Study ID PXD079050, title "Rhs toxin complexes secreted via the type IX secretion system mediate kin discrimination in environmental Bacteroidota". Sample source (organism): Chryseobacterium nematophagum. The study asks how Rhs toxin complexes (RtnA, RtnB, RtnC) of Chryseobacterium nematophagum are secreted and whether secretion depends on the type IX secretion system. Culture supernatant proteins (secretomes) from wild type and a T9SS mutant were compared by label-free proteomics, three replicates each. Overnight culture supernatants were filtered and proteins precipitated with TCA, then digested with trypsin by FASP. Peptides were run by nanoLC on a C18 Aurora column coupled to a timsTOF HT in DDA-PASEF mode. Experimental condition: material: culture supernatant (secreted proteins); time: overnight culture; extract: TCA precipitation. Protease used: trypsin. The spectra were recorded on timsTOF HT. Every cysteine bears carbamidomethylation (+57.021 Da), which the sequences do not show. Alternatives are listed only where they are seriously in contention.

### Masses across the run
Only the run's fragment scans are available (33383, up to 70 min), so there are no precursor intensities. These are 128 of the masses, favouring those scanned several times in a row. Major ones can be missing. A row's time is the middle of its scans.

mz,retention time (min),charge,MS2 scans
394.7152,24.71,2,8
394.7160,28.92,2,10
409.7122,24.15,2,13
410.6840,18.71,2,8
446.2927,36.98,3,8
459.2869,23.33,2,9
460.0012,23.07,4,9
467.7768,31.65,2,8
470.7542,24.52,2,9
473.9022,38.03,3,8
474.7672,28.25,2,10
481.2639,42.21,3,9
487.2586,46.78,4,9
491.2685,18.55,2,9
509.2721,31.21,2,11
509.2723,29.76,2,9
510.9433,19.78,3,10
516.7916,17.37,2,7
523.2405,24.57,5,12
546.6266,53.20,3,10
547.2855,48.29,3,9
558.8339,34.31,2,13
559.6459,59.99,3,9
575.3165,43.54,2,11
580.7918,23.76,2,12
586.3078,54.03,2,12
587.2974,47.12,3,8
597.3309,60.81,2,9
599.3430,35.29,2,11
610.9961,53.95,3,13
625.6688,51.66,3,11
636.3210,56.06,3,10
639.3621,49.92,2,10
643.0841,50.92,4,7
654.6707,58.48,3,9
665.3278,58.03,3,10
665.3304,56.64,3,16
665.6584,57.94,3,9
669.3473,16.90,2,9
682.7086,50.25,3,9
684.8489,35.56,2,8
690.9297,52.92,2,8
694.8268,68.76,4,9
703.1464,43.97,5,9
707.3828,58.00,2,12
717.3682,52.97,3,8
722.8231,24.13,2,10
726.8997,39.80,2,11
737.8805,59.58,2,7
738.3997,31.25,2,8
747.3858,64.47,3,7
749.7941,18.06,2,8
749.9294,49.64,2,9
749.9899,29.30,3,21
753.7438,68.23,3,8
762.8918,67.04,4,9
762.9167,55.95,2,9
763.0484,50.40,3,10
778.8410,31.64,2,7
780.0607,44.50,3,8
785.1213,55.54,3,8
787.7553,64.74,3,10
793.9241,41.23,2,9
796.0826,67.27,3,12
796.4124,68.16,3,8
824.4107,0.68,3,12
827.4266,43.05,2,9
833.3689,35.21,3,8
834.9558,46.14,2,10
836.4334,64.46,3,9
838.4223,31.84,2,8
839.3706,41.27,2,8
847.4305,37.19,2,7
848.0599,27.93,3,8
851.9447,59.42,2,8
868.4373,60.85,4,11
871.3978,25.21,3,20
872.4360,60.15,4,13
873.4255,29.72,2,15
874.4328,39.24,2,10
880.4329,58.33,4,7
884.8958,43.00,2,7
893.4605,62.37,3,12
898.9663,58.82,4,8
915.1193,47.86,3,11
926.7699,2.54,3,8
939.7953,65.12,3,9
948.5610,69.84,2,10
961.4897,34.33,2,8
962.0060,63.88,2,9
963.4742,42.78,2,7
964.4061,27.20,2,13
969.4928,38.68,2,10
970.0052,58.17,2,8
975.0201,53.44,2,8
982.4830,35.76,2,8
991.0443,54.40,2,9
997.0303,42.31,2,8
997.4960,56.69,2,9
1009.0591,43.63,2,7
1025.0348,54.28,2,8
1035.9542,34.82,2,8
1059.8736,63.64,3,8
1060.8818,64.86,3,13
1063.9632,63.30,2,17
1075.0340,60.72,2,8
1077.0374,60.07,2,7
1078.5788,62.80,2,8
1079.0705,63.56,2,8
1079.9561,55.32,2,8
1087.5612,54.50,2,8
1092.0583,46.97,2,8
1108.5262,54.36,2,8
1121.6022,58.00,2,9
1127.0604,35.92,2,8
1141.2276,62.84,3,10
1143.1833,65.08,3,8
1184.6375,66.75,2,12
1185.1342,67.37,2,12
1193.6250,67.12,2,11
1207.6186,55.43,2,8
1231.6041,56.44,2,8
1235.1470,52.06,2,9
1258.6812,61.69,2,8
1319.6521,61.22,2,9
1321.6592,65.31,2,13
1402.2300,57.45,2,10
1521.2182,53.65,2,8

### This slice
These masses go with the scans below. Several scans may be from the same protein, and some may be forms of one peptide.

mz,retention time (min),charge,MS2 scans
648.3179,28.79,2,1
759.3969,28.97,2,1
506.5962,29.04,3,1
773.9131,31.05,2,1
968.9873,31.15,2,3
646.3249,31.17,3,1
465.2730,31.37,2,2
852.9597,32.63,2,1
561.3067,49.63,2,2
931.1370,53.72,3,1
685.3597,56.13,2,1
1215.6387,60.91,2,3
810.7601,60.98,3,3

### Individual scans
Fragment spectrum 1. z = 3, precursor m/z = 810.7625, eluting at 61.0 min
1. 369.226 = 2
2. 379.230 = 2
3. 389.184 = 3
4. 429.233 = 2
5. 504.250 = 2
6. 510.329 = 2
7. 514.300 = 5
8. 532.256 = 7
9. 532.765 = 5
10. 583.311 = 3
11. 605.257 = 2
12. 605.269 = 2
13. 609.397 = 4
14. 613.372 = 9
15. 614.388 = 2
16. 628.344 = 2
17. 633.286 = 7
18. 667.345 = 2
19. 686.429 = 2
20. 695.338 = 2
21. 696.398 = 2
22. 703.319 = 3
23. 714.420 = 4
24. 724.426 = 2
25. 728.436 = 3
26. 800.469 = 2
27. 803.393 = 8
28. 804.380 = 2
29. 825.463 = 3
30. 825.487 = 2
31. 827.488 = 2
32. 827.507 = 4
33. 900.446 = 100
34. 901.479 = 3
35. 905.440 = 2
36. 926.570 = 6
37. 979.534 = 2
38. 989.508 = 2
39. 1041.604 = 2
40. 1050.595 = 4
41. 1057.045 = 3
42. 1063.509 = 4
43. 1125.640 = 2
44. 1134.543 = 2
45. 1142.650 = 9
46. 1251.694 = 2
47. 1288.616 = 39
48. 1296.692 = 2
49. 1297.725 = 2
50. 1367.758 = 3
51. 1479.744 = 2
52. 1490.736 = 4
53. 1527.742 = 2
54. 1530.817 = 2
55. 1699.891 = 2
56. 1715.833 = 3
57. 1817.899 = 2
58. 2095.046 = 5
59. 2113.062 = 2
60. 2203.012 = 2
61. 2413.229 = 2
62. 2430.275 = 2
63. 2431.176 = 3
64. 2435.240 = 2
Assignments: 633.286 y5 | 803.393 y7 +GL | 900.446 y8 +P | 1063.509 y9 +Y | 532.256 y9 2+ | 1134.543 y10 +A | 1288.616 y12 +PG | 695.338 y13 2+ +T | 1817.899 y17 | 2113.062 y20 +PVV | 1057.045 y20 2+ | 514.300 b5 | 613.372 b6 +V | 714.420 b7 +T | 827.507 b8 +L | 926.570 b9 +V | 1041.604 b10 +D | 1142.650 b11 +T | 1367.758 b14 +PGA | 1530.817 b15 +Y | 686.429 a7 | 2430.275 prec | 389.184 int. PGAY | 429.233 int. TLVD | 510.329 int. PVVTL | 609.397 int. PVVTLV
Peptide call: FGIPVVTLVDTPGAYPGLEAEER, probability 99%

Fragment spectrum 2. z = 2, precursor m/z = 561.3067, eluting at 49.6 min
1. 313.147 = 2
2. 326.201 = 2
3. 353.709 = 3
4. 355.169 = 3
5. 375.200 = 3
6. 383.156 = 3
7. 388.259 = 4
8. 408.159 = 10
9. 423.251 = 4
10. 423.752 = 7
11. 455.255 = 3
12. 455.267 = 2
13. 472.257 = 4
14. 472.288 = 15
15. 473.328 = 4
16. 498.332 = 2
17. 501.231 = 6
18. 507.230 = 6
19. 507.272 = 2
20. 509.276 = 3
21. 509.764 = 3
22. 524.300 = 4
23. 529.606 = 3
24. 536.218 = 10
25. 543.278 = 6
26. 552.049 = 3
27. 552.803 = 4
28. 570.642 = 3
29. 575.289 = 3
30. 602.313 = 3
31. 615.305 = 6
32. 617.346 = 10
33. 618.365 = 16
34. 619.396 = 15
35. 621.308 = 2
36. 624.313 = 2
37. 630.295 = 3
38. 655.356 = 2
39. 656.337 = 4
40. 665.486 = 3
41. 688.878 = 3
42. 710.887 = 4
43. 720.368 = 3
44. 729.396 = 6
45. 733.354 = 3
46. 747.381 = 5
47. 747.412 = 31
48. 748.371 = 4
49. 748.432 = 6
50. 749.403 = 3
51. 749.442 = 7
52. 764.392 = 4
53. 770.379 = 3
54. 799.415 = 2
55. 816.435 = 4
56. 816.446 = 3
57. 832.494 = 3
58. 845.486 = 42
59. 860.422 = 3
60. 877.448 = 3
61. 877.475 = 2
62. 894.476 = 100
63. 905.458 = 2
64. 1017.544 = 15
Assignments: 388.259 y3 +QLK | 618.365 y5 +MV | 747.412 y6 +E | 894.476 y7 +F | 375.200 b3 +NIF | 729.396 y6-H2O | 877.448 y7-NH3 | 408.159 int. FEM | 472.257 int. MVQL | 507.230 int. FEMV
Peptide call: NIFEMVQLK, probability 95%

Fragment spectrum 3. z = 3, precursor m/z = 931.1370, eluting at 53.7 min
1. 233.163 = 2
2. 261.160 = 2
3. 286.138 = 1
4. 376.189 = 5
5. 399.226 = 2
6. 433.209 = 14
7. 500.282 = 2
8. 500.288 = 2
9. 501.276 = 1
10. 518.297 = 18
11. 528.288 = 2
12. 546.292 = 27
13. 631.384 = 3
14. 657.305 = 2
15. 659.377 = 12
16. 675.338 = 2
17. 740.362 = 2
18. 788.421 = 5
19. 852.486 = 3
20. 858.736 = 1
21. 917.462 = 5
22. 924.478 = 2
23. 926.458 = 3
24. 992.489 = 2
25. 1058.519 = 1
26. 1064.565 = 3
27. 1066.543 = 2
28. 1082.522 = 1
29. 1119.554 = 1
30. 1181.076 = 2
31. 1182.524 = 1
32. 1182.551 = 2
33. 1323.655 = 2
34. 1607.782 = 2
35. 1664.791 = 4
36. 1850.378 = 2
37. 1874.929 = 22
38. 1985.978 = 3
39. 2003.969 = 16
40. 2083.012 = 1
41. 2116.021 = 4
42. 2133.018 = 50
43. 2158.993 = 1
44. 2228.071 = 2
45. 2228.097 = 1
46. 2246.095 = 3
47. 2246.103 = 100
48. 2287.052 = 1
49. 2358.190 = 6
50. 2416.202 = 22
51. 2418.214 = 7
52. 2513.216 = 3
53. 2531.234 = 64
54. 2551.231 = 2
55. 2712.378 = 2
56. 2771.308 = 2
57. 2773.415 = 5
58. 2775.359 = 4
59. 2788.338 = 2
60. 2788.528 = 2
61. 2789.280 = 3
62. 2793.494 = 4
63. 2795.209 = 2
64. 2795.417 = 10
Assignments: 852.486 y7 | 1064.565 y9 +PD | 740.362 y12 2+ +HYD | 1607.782 y14 +GA | 1664.791 y15 +G | 1874.929 y17 +PL | 2003.969 y18 +E | 2133.018 y19 +E | 2246.095 y20 +I | 2416.202 y22 +GI | 2531.234 y23 +D | 261.160 b2 +FI | 376.189 b3 +D | 433.209 b4 +G | 546.292 b5 +I | 659.377 b6 +I | 788.421 b7 +E | 917.462 b8 +E | 1985.978 y18-H2O | 2228.097 y20-H2O | 2513.216 y23-H2O | 528.288 b5-H2O | 2287.052 b21-H2O | 233.163 a2 | 518.297 a5 | 631.384 a6 | 286.138 int. IDG | 399.226 int. IDGI
Peptide call: FIDGIIEEPLGGAHYDPDTTYLNLK, probability 99%

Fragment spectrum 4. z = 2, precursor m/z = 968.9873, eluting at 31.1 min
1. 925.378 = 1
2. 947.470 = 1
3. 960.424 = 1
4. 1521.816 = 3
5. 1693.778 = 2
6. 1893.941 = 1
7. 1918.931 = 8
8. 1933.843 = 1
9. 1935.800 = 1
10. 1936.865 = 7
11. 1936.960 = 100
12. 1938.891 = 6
Assignments: 1521.816 y14 | 925.378 b7 | 1693.778 b15 | 1936.960 prec
Peptide call: NWDHKEDAANALNLTPK, probability 60%

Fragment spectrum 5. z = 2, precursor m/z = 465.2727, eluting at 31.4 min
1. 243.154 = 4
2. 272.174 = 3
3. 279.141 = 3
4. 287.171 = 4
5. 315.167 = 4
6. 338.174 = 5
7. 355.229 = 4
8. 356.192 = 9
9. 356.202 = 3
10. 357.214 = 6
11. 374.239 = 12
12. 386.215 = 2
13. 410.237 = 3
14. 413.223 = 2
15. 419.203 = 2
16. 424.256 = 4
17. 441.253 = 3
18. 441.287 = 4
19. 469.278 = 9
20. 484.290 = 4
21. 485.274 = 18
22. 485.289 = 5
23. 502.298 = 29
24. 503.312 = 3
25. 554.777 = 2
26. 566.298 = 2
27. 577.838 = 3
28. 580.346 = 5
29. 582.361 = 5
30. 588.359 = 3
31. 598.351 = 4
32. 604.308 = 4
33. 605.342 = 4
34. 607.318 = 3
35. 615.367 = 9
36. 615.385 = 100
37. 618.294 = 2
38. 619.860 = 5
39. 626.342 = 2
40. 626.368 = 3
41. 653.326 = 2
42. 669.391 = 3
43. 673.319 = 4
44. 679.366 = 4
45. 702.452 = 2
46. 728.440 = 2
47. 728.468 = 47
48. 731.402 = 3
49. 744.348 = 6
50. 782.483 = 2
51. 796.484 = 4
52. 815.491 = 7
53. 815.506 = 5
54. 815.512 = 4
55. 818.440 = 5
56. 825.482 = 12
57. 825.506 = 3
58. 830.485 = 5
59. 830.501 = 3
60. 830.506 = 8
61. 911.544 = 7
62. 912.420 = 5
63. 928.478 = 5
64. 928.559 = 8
Assignments: 374.239 y3 +NIK | 502.298 y4 +Q | 615.385 y5 +L | 728.468 y6 +I | 815.506 y7 +S | 315.167 b3 +NSI | 357.214 y3-NH3 | 484.290 y4-H2O | 485.274 y4-NH3 | 598.351 y5-NH3 | 410.237 b4-H2O | 653.326 b6-NH3 | 287.171 a3 | 356.192 int. LQN | 469.278 int. ILQN
Peptide call: NSILQNIK, probability 99%

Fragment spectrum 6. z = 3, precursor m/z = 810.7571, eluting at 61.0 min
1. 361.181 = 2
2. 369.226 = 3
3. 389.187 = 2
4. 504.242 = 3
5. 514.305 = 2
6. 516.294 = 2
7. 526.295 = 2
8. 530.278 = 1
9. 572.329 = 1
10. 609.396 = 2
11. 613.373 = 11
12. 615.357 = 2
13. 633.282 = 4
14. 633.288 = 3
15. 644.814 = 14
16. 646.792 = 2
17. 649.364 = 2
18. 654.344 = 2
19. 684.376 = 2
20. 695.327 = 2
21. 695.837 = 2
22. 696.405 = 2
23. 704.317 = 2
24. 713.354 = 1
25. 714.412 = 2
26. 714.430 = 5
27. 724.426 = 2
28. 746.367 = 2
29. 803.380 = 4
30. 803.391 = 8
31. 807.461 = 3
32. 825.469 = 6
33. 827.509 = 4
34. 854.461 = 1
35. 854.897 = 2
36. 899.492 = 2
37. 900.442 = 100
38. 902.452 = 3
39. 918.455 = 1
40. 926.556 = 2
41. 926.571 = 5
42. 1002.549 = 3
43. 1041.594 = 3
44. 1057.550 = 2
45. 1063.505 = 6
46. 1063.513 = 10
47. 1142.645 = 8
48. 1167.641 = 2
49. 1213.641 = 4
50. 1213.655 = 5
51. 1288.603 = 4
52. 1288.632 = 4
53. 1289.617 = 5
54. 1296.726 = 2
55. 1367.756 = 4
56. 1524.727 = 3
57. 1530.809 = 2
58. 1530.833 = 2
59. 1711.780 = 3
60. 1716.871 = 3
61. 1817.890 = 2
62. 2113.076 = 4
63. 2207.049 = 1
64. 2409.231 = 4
Same precursor as scan 1 and at about the same time. Recurring here: scan 1's y5, y7, y8, y9, y12, y13 2+, y17 and y20.
Assignments: 504.242 y4 | 633.282 y5 +E | 746.367 y6 +L | 803.391 y7 +G | 900.442 y8 +P | 1063.505 y9 +Y | 1288.603 y12 +PGA | 644.814 y12 2+ | 695.327 y13 2+ +T | 1716.871 y16 +LVD | 1817.890 y17 +T | 2113.076 y20 +PVV | 514.305 b5 | 613.373 b6 +V | 714.412 b7 +T | 827.509 b8 +L | 926.571 b9 +V | 1041.594 b10 +D | 1142.645 b11 +T | 1296.726 b13 +PG | 1367.756 b14 +A | 1530.809 b15 +Y | 696.405 b7-H2O | 609.396 int. PVVTLV | 1289.617 y12 M+1
Peptide call: FGIPVVTLVDTPGAYPGLEAEER, probability 99%

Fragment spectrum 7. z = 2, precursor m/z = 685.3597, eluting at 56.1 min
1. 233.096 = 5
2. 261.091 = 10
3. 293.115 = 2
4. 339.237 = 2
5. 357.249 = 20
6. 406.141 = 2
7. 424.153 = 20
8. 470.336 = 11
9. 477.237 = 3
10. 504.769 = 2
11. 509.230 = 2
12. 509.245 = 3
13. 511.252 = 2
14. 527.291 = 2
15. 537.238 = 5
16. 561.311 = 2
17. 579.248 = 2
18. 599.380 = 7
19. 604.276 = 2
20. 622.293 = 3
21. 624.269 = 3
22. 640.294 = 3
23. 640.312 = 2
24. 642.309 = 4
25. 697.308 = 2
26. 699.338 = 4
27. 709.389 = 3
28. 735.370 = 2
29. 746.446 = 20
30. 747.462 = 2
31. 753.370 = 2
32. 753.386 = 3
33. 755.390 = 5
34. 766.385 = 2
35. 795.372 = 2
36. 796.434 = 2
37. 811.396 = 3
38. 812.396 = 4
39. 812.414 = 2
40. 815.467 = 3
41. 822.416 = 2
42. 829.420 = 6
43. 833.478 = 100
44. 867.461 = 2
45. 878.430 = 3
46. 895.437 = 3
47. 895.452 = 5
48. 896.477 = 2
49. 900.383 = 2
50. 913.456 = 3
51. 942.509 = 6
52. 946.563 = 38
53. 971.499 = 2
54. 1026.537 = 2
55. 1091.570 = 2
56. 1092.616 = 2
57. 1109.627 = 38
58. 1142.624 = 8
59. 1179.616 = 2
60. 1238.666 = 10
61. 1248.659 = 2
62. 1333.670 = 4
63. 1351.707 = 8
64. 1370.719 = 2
Assignments: 357.249 y3 +PIK | 470.336 y4 +L | 599.380 y5 +E | 746.446 y6 +F | 833.478 y7 +S | 946.563 y8 +L | 1109.627 y9 +Y | 1238.666 y10 +E | 261.091 b2 +ME | 424.153 b3 +Y | 537.238 b4 +L | 624.269 b5 +S | 900.383 b7 +FE | 339.237 y3-H2O | 815.467 y7-H2O | 406.141 b3-H2O | 233.096 a2 | 509.245 a4 | 293.115 int. EY | 477.237 int. LSFE | 511.252 int. YLSF
Peptide call: MEYLSFELPIK, probability 99%

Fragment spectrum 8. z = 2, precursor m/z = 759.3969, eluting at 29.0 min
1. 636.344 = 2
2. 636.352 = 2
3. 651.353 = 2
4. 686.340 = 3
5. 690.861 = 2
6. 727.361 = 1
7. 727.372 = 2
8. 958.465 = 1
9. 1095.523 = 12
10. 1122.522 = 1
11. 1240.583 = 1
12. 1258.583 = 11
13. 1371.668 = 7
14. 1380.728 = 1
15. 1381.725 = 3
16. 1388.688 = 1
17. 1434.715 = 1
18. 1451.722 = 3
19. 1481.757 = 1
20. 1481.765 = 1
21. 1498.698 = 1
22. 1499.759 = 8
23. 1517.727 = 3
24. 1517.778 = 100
Assignments: 1380.728 y11 | 690.861 y11 2+ | 1095.523 b9 | 1258.583 b10 +Y | 1371.668 b11 +I | 686.340 b11 2+ | 1240.583 b10-H2O | 1517.778 prec
Peptide call: HPDRPYTLDYIK, probability 90%

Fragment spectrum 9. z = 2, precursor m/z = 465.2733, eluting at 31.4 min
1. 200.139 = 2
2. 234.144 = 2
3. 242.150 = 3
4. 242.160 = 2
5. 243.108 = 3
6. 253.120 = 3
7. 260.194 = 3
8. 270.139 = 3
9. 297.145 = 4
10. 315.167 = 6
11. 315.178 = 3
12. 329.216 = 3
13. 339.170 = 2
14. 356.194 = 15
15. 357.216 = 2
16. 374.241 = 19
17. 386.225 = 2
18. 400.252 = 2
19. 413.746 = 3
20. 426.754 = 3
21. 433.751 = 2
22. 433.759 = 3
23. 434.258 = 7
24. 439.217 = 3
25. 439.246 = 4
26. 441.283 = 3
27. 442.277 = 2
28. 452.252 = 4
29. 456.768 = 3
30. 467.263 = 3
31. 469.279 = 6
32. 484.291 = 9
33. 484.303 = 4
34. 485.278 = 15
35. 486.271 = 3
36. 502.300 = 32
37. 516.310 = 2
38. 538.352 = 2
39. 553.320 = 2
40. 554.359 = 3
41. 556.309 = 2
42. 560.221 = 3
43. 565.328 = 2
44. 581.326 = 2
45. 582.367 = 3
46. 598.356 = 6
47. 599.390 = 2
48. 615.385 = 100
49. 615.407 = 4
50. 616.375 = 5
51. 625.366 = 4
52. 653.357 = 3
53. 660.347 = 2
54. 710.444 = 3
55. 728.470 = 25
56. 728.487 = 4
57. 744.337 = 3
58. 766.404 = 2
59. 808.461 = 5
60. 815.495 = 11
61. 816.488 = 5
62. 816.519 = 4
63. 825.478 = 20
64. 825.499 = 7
Same precursor as scan 5 and at about the same time. Shared peaks include scan 5's b3, y3, y4, y5, y6 and y7.
Assignments: 260.194 y2 +IK | 374.241 y3 +N | 502.300 y4 +Q | 615.385 y5 +L | 728.470 y6 +I | 815.495 y7 +S | 315.167 b3 +NSI | 556.309 b5 +LQ | 357.216 y3-NH3 | 484.291 y4-H2O | 485.278 y4-NH3 | 598.356 y5-NH3 | 766.404 b7-NH3 | 456.768 prec-NH3 2+ | 242.150 int. LQ | 243.108 int. QN | 356.194 int. LQN | 469.279 int. ILQN
Peptide call: NSILQNIK, probability 95%

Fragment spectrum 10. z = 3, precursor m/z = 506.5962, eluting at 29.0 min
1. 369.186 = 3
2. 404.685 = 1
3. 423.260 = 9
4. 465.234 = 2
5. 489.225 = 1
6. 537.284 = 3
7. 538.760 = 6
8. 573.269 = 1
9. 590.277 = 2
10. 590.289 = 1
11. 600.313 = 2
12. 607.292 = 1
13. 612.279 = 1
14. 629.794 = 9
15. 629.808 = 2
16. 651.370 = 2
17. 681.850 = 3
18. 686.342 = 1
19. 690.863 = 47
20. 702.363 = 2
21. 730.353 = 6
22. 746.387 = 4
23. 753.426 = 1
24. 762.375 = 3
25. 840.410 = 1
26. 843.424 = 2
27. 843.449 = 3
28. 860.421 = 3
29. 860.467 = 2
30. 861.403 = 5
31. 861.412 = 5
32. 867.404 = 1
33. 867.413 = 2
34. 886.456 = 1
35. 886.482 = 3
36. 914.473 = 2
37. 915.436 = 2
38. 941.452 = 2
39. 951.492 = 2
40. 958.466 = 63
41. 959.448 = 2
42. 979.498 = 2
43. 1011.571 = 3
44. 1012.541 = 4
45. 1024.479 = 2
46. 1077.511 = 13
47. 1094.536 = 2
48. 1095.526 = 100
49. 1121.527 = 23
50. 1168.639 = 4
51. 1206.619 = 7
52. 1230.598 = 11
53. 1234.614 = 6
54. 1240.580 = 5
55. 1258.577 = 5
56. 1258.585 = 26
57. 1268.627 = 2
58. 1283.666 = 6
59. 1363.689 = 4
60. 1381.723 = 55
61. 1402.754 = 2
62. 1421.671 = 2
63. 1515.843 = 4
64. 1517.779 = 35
Same neutral mass as scan 8, in a different charge state and at about the same time. Shared peaks include scan 8's b9, b10, b11 2+ and y11 2+.
Assignments: 423.260 y3 +YIK | 651.370 y5 +LD | 1012.541 y8 +PYT | 1168.639 y9 +R | 1283.666 y10 +D | 690.863 y11 2+ +P | 867.413 b7 | 1095.526 b9 +LD | 1258.585 b10 +Y | 629.794 b10 2+ | 686.342 b11 2+ +I | 1363.689 y11-NH3 | 681.850 y11-H2O 2+ | 489.225 b4-NH3 | 1077.511 b9-H2O | 1240.580 b10-H2O | 1230.598 a10 | 1517.779 prec | 369.186 int. PDR | 730.353 int. PDRPYT
Peptide call: HPDRPYTLDYIK, probability 99%

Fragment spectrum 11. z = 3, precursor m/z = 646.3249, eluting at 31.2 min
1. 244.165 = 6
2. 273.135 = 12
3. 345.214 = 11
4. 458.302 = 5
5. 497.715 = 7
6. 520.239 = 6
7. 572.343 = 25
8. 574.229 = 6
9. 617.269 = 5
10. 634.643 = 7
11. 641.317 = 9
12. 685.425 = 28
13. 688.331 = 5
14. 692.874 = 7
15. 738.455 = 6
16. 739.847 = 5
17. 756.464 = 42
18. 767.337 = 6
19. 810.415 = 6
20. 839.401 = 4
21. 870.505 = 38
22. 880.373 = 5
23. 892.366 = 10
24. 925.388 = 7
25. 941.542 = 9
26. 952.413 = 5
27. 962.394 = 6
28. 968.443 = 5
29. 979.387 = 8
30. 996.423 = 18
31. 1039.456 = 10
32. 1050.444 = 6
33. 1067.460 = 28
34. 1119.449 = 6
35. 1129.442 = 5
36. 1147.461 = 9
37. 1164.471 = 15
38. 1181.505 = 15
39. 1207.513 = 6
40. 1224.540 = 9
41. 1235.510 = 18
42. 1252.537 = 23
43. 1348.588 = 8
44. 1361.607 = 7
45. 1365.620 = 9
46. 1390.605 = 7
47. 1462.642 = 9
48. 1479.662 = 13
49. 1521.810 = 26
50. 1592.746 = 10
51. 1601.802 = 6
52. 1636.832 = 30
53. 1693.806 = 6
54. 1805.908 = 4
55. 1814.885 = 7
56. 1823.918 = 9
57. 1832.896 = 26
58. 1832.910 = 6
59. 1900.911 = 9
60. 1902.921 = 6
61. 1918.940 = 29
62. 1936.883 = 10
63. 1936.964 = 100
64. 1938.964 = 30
Assignments: 244.165 y2 +PK | 345.214 y3 +T | 458.302 y4 +L | 572.343 y5 +N | 685.425 y6 +L | 756.464 y7 +A | 870.505 y8 +N | 941.542 y9 +A | 692.874 y13 2+ | 1521.810 y14 +H | 1636.832 y15 +D | 925.388 b7 | 996.423 b8 +A | 1067.460 b9 +A | 1181.505 b10 +N | 1252.537 b11 +A | 1365.620 b12 +L | 1479.662 b13 +N | 1592.746 b14 +L | 1693.806 b15 +T | 738.455 y7-H2O | 810.415 y15-NH3 2+ | 1805.908 y16-NH3 | 979.387 b8-NH3 | 1050.444 b9-NH3 | 1164.471 b10-NH3 | 1235.510 b11-NH3 | 1348.588 b12-NH3 | 1462.642 b13-NH3 | 273.135 a2 | 1039.456 a9 | 1224.540 a11 | 1936.964 prec
Peptide call: NWDHKEDAANALNLTPK, probability 99%

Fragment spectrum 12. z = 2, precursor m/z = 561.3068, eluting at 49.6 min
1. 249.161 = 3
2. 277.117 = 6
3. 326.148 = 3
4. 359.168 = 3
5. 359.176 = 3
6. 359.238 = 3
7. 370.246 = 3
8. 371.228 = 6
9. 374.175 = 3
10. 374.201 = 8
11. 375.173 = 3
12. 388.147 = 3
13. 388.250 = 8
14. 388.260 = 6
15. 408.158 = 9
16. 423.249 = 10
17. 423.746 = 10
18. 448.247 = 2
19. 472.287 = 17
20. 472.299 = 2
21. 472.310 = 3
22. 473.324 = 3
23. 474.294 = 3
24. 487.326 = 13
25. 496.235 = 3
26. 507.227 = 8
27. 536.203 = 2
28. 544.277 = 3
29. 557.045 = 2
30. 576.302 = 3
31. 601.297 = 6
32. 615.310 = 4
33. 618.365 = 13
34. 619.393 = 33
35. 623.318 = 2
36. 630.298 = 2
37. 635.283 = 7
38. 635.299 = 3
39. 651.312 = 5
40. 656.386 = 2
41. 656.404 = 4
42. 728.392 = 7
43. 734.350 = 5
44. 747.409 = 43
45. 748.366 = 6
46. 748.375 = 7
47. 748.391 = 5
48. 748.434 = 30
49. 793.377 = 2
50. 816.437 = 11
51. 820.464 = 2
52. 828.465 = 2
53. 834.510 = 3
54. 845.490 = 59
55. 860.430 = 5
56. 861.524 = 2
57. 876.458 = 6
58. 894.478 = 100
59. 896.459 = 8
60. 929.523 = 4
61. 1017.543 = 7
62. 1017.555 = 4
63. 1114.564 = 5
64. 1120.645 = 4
Same precursor as scan 2 and at about the same time. Shared peaks include that scan's y3, y5, y6 and y7.
Assignments: 388.260 y3 +QLK | 487.326 y4 +V | 618.365 y5 +M | 747.409 y6 +E | 374.201 y6 2+ | 894.478 y7 +F | 635.283 b5 | 734.350 b6 +V | 370.246 y3-H2O | 371.228 y3-NH3 | 876.458 y7-H2O | 359.176 int. MVQ | 408.158 int. FEM | 507.227 int. FEMV
Peptide call: NIFEMVQLK, probability 99%
Probably co-isolated: YLPEFIALR [z=2] - 359.238 y3 | 619.393 y5 | 748.434 y6 | 845.490 y7

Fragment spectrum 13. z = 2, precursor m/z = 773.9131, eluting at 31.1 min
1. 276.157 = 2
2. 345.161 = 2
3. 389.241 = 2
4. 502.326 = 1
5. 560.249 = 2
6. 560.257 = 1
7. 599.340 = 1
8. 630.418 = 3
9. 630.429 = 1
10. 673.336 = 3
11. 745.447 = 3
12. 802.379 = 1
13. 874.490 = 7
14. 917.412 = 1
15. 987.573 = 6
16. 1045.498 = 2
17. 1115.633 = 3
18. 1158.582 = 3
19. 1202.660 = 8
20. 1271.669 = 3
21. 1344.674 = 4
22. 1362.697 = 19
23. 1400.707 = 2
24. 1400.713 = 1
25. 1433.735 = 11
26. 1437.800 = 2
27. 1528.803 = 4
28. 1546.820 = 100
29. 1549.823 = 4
Assignments: 276.157 y2 +EK | 389.241 y3 +I | 502.326 y4 +I | 630.418 y5 +K | 745.447 y6 +D | 874.490 y7 +E | 987.573 y8 +I | 1115.633 y9 +Q | 1202.660 y10 +S | 1362.697 y11 +C | 1433.735 y12 +A | 345.161 b3 +LAC | 560.249 b5 +SQ | 673.336 b6 +I | 802.379 b7 +E | 917.412 b8 +D | 1045.498 b9 +K | 1158.582 b10 +I | 1271.669 b11 +I | 1400.707 b12 +E | 1344.674 y11-H2O | 1546.820 prec
Peptide call: LACSQIEDKIIEK, probability 99%

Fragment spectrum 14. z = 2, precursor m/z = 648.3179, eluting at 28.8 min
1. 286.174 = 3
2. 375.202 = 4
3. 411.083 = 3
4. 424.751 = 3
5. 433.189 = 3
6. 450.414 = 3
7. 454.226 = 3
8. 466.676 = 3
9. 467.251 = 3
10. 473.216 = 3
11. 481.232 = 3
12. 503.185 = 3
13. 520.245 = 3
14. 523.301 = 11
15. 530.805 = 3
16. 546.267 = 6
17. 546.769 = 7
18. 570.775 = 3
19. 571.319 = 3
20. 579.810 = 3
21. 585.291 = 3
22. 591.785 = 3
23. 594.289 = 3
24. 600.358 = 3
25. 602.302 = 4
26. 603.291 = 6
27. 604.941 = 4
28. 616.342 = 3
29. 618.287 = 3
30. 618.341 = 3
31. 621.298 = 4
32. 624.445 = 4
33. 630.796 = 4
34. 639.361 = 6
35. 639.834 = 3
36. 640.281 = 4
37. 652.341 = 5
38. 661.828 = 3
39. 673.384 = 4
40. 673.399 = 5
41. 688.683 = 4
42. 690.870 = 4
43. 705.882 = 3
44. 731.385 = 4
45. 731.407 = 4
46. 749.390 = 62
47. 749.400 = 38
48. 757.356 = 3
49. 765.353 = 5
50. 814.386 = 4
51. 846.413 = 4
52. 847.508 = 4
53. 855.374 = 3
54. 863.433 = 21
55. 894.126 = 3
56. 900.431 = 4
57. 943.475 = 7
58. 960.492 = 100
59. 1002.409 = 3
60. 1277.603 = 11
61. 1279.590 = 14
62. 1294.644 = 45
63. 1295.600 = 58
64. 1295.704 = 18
Assignments: 523.301 y4 | 652.341 y5 +E | 749.390 y6 +P | 375.202 y6 2+ | 863.433 y7 +N | 960.492 y8 +P | 546.267 y9 2+ +M | 433.189 b4 | 731.385 y6-H2O | 846.413 y7-NH3 | 943.475 y8-NH3 | 603.291 int. PEGYR | 546.769 y9 2+ M+1
Peptide call: FGMPNPEGYRK, probability 99%

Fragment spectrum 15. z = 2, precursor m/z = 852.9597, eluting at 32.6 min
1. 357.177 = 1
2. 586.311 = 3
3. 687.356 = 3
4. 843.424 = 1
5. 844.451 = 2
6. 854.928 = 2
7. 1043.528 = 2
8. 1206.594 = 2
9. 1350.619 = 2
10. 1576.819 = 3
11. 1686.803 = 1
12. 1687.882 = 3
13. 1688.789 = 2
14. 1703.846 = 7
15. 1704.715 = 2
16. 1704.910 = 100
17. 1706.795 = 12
Assignments: 586.311 y4 | 687.356 y5 +T | 1043.528 y8 +ENL | 1206.594 y9 +Y | 1576.819 y12 +KEI | 844.451 prec-NH3 2+ | 1704.910 prec
Peptide call: KKEIYENLTPWQR, probability 90%

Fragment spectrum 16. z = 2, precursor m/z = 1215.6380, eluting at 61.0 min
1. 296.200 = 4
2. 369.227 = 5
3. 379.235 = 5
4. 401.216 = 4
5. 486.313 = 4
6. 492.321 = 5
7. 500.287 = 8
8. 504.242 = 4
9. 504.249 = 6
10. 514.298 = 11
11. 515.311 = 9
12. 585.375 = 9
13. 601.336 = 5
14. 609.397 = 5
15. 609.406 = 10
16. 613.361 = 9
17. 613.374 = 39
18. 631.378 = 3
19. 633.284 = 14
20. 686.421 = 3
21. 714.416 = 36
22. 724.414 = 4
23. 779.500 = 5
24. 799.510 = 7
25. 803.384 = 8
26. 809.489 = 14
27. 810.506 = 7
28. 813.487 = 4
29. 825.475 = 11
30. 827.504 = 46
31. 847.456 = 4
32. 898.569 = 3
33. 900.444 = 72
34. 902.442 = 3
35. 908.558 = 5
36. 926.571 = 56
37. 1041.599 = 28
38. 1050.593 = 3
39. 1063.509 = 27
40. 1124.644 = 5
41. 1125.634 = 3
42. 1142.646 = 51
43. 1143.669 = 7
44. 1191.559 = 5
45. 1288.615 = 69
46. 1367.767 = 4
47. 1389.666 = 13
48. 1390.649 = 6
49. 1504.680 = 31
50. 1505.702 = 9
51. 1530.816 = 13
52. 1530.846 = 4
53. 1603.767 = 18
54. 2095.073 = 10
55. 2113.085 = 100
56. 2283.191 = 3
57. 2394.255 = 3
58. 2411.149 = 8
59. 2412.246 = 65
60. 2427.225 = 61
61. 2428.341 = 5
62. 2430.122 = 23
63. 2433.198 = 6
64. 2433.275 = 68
The same neutral mass as scan 1, in a different charge state and at about the same time. The peaks in common include that scan's b14, b15, y5, y7, y8, y9, y12 and y20.
Assignments: 504.242 y4 | 633.284 y5 +E | 803.384 y7 +GL | 900.444 y8 +P | 1063.509 y9 +Y | 1191.559 y11 +GA | 1288.615 y12 +P | 1389.666 y13 +T | 1504.680 y14 +D | 1603.767 y15 +V | 2113.085 y20 | 2283.191 y22 +GI | 514.298 b5 | 613.374 b6 +V | 714.416 b7 +T | 827.504 b8 +L | 926.571 b9 +V | 1041.599 b10 +D | 1142.646 b11 +T | 1367.767 b14 +PGA | 1530.816 b15 +Y | 2095.073 y20-H2O | 809.489 b8-H2O | 908.558 b9-H2O | 1124.644 b11-H2O | 585.375 a6 | 686.421 a7 | 799.510 a8 | 296.200 int. PVV | 609.397 int. PVVTLV
Peptide call: FGIPVVTLVDTPGAYPGLEAEER, probability 99%

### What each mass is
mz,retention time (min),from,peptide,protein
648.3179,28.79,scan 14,FGMPNPEGYRK,accA
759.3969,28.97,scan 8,HPDRPYTLDYIK,accA
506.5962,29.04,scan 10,HPDRPYTLDYIK,accA
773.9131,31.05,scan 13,LACSQIEDKIIEK,accA
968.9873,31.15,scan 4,NWDHKEDAANALNLTPK (uncertain),"accA, if the peptide is right"
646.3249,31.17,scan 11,NWDHKEDAANALNLTPK,accA
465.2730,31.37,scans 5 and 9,NSILQNIK,accA
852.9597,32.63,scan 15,KKEIYENLTPWQR,accA
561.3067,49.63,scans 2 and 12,NIFEMVQLK,accA
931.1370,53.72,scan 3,FIDGIIEEPLGGAHYDPDTTYLNLK,accA
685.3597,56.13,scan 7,MEYLSFELPIK,accA
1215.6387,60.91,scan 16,FGIPVVTLVDTPGAYPGLEAEER,accA
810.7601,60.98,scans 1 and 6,FGIPVVTLVDTPGAYPGLEAEER,accA

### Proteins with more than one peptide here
- Scans 1, 2, 3, 5, 6, 7, 8, 9, 10, 11, 12, 13, 14, 15 and 16: 10 peptides of Acetyl-coenzyme A carboxylase carboxyl transferase subunit alpha (accA, A0A3M7L618). These scans cover residues 1-11, 33-58, 64-75, 129-139, 150-172, 181-189, 237-253 and 260-292 of its 318 residues. Scan 4 may belong here too.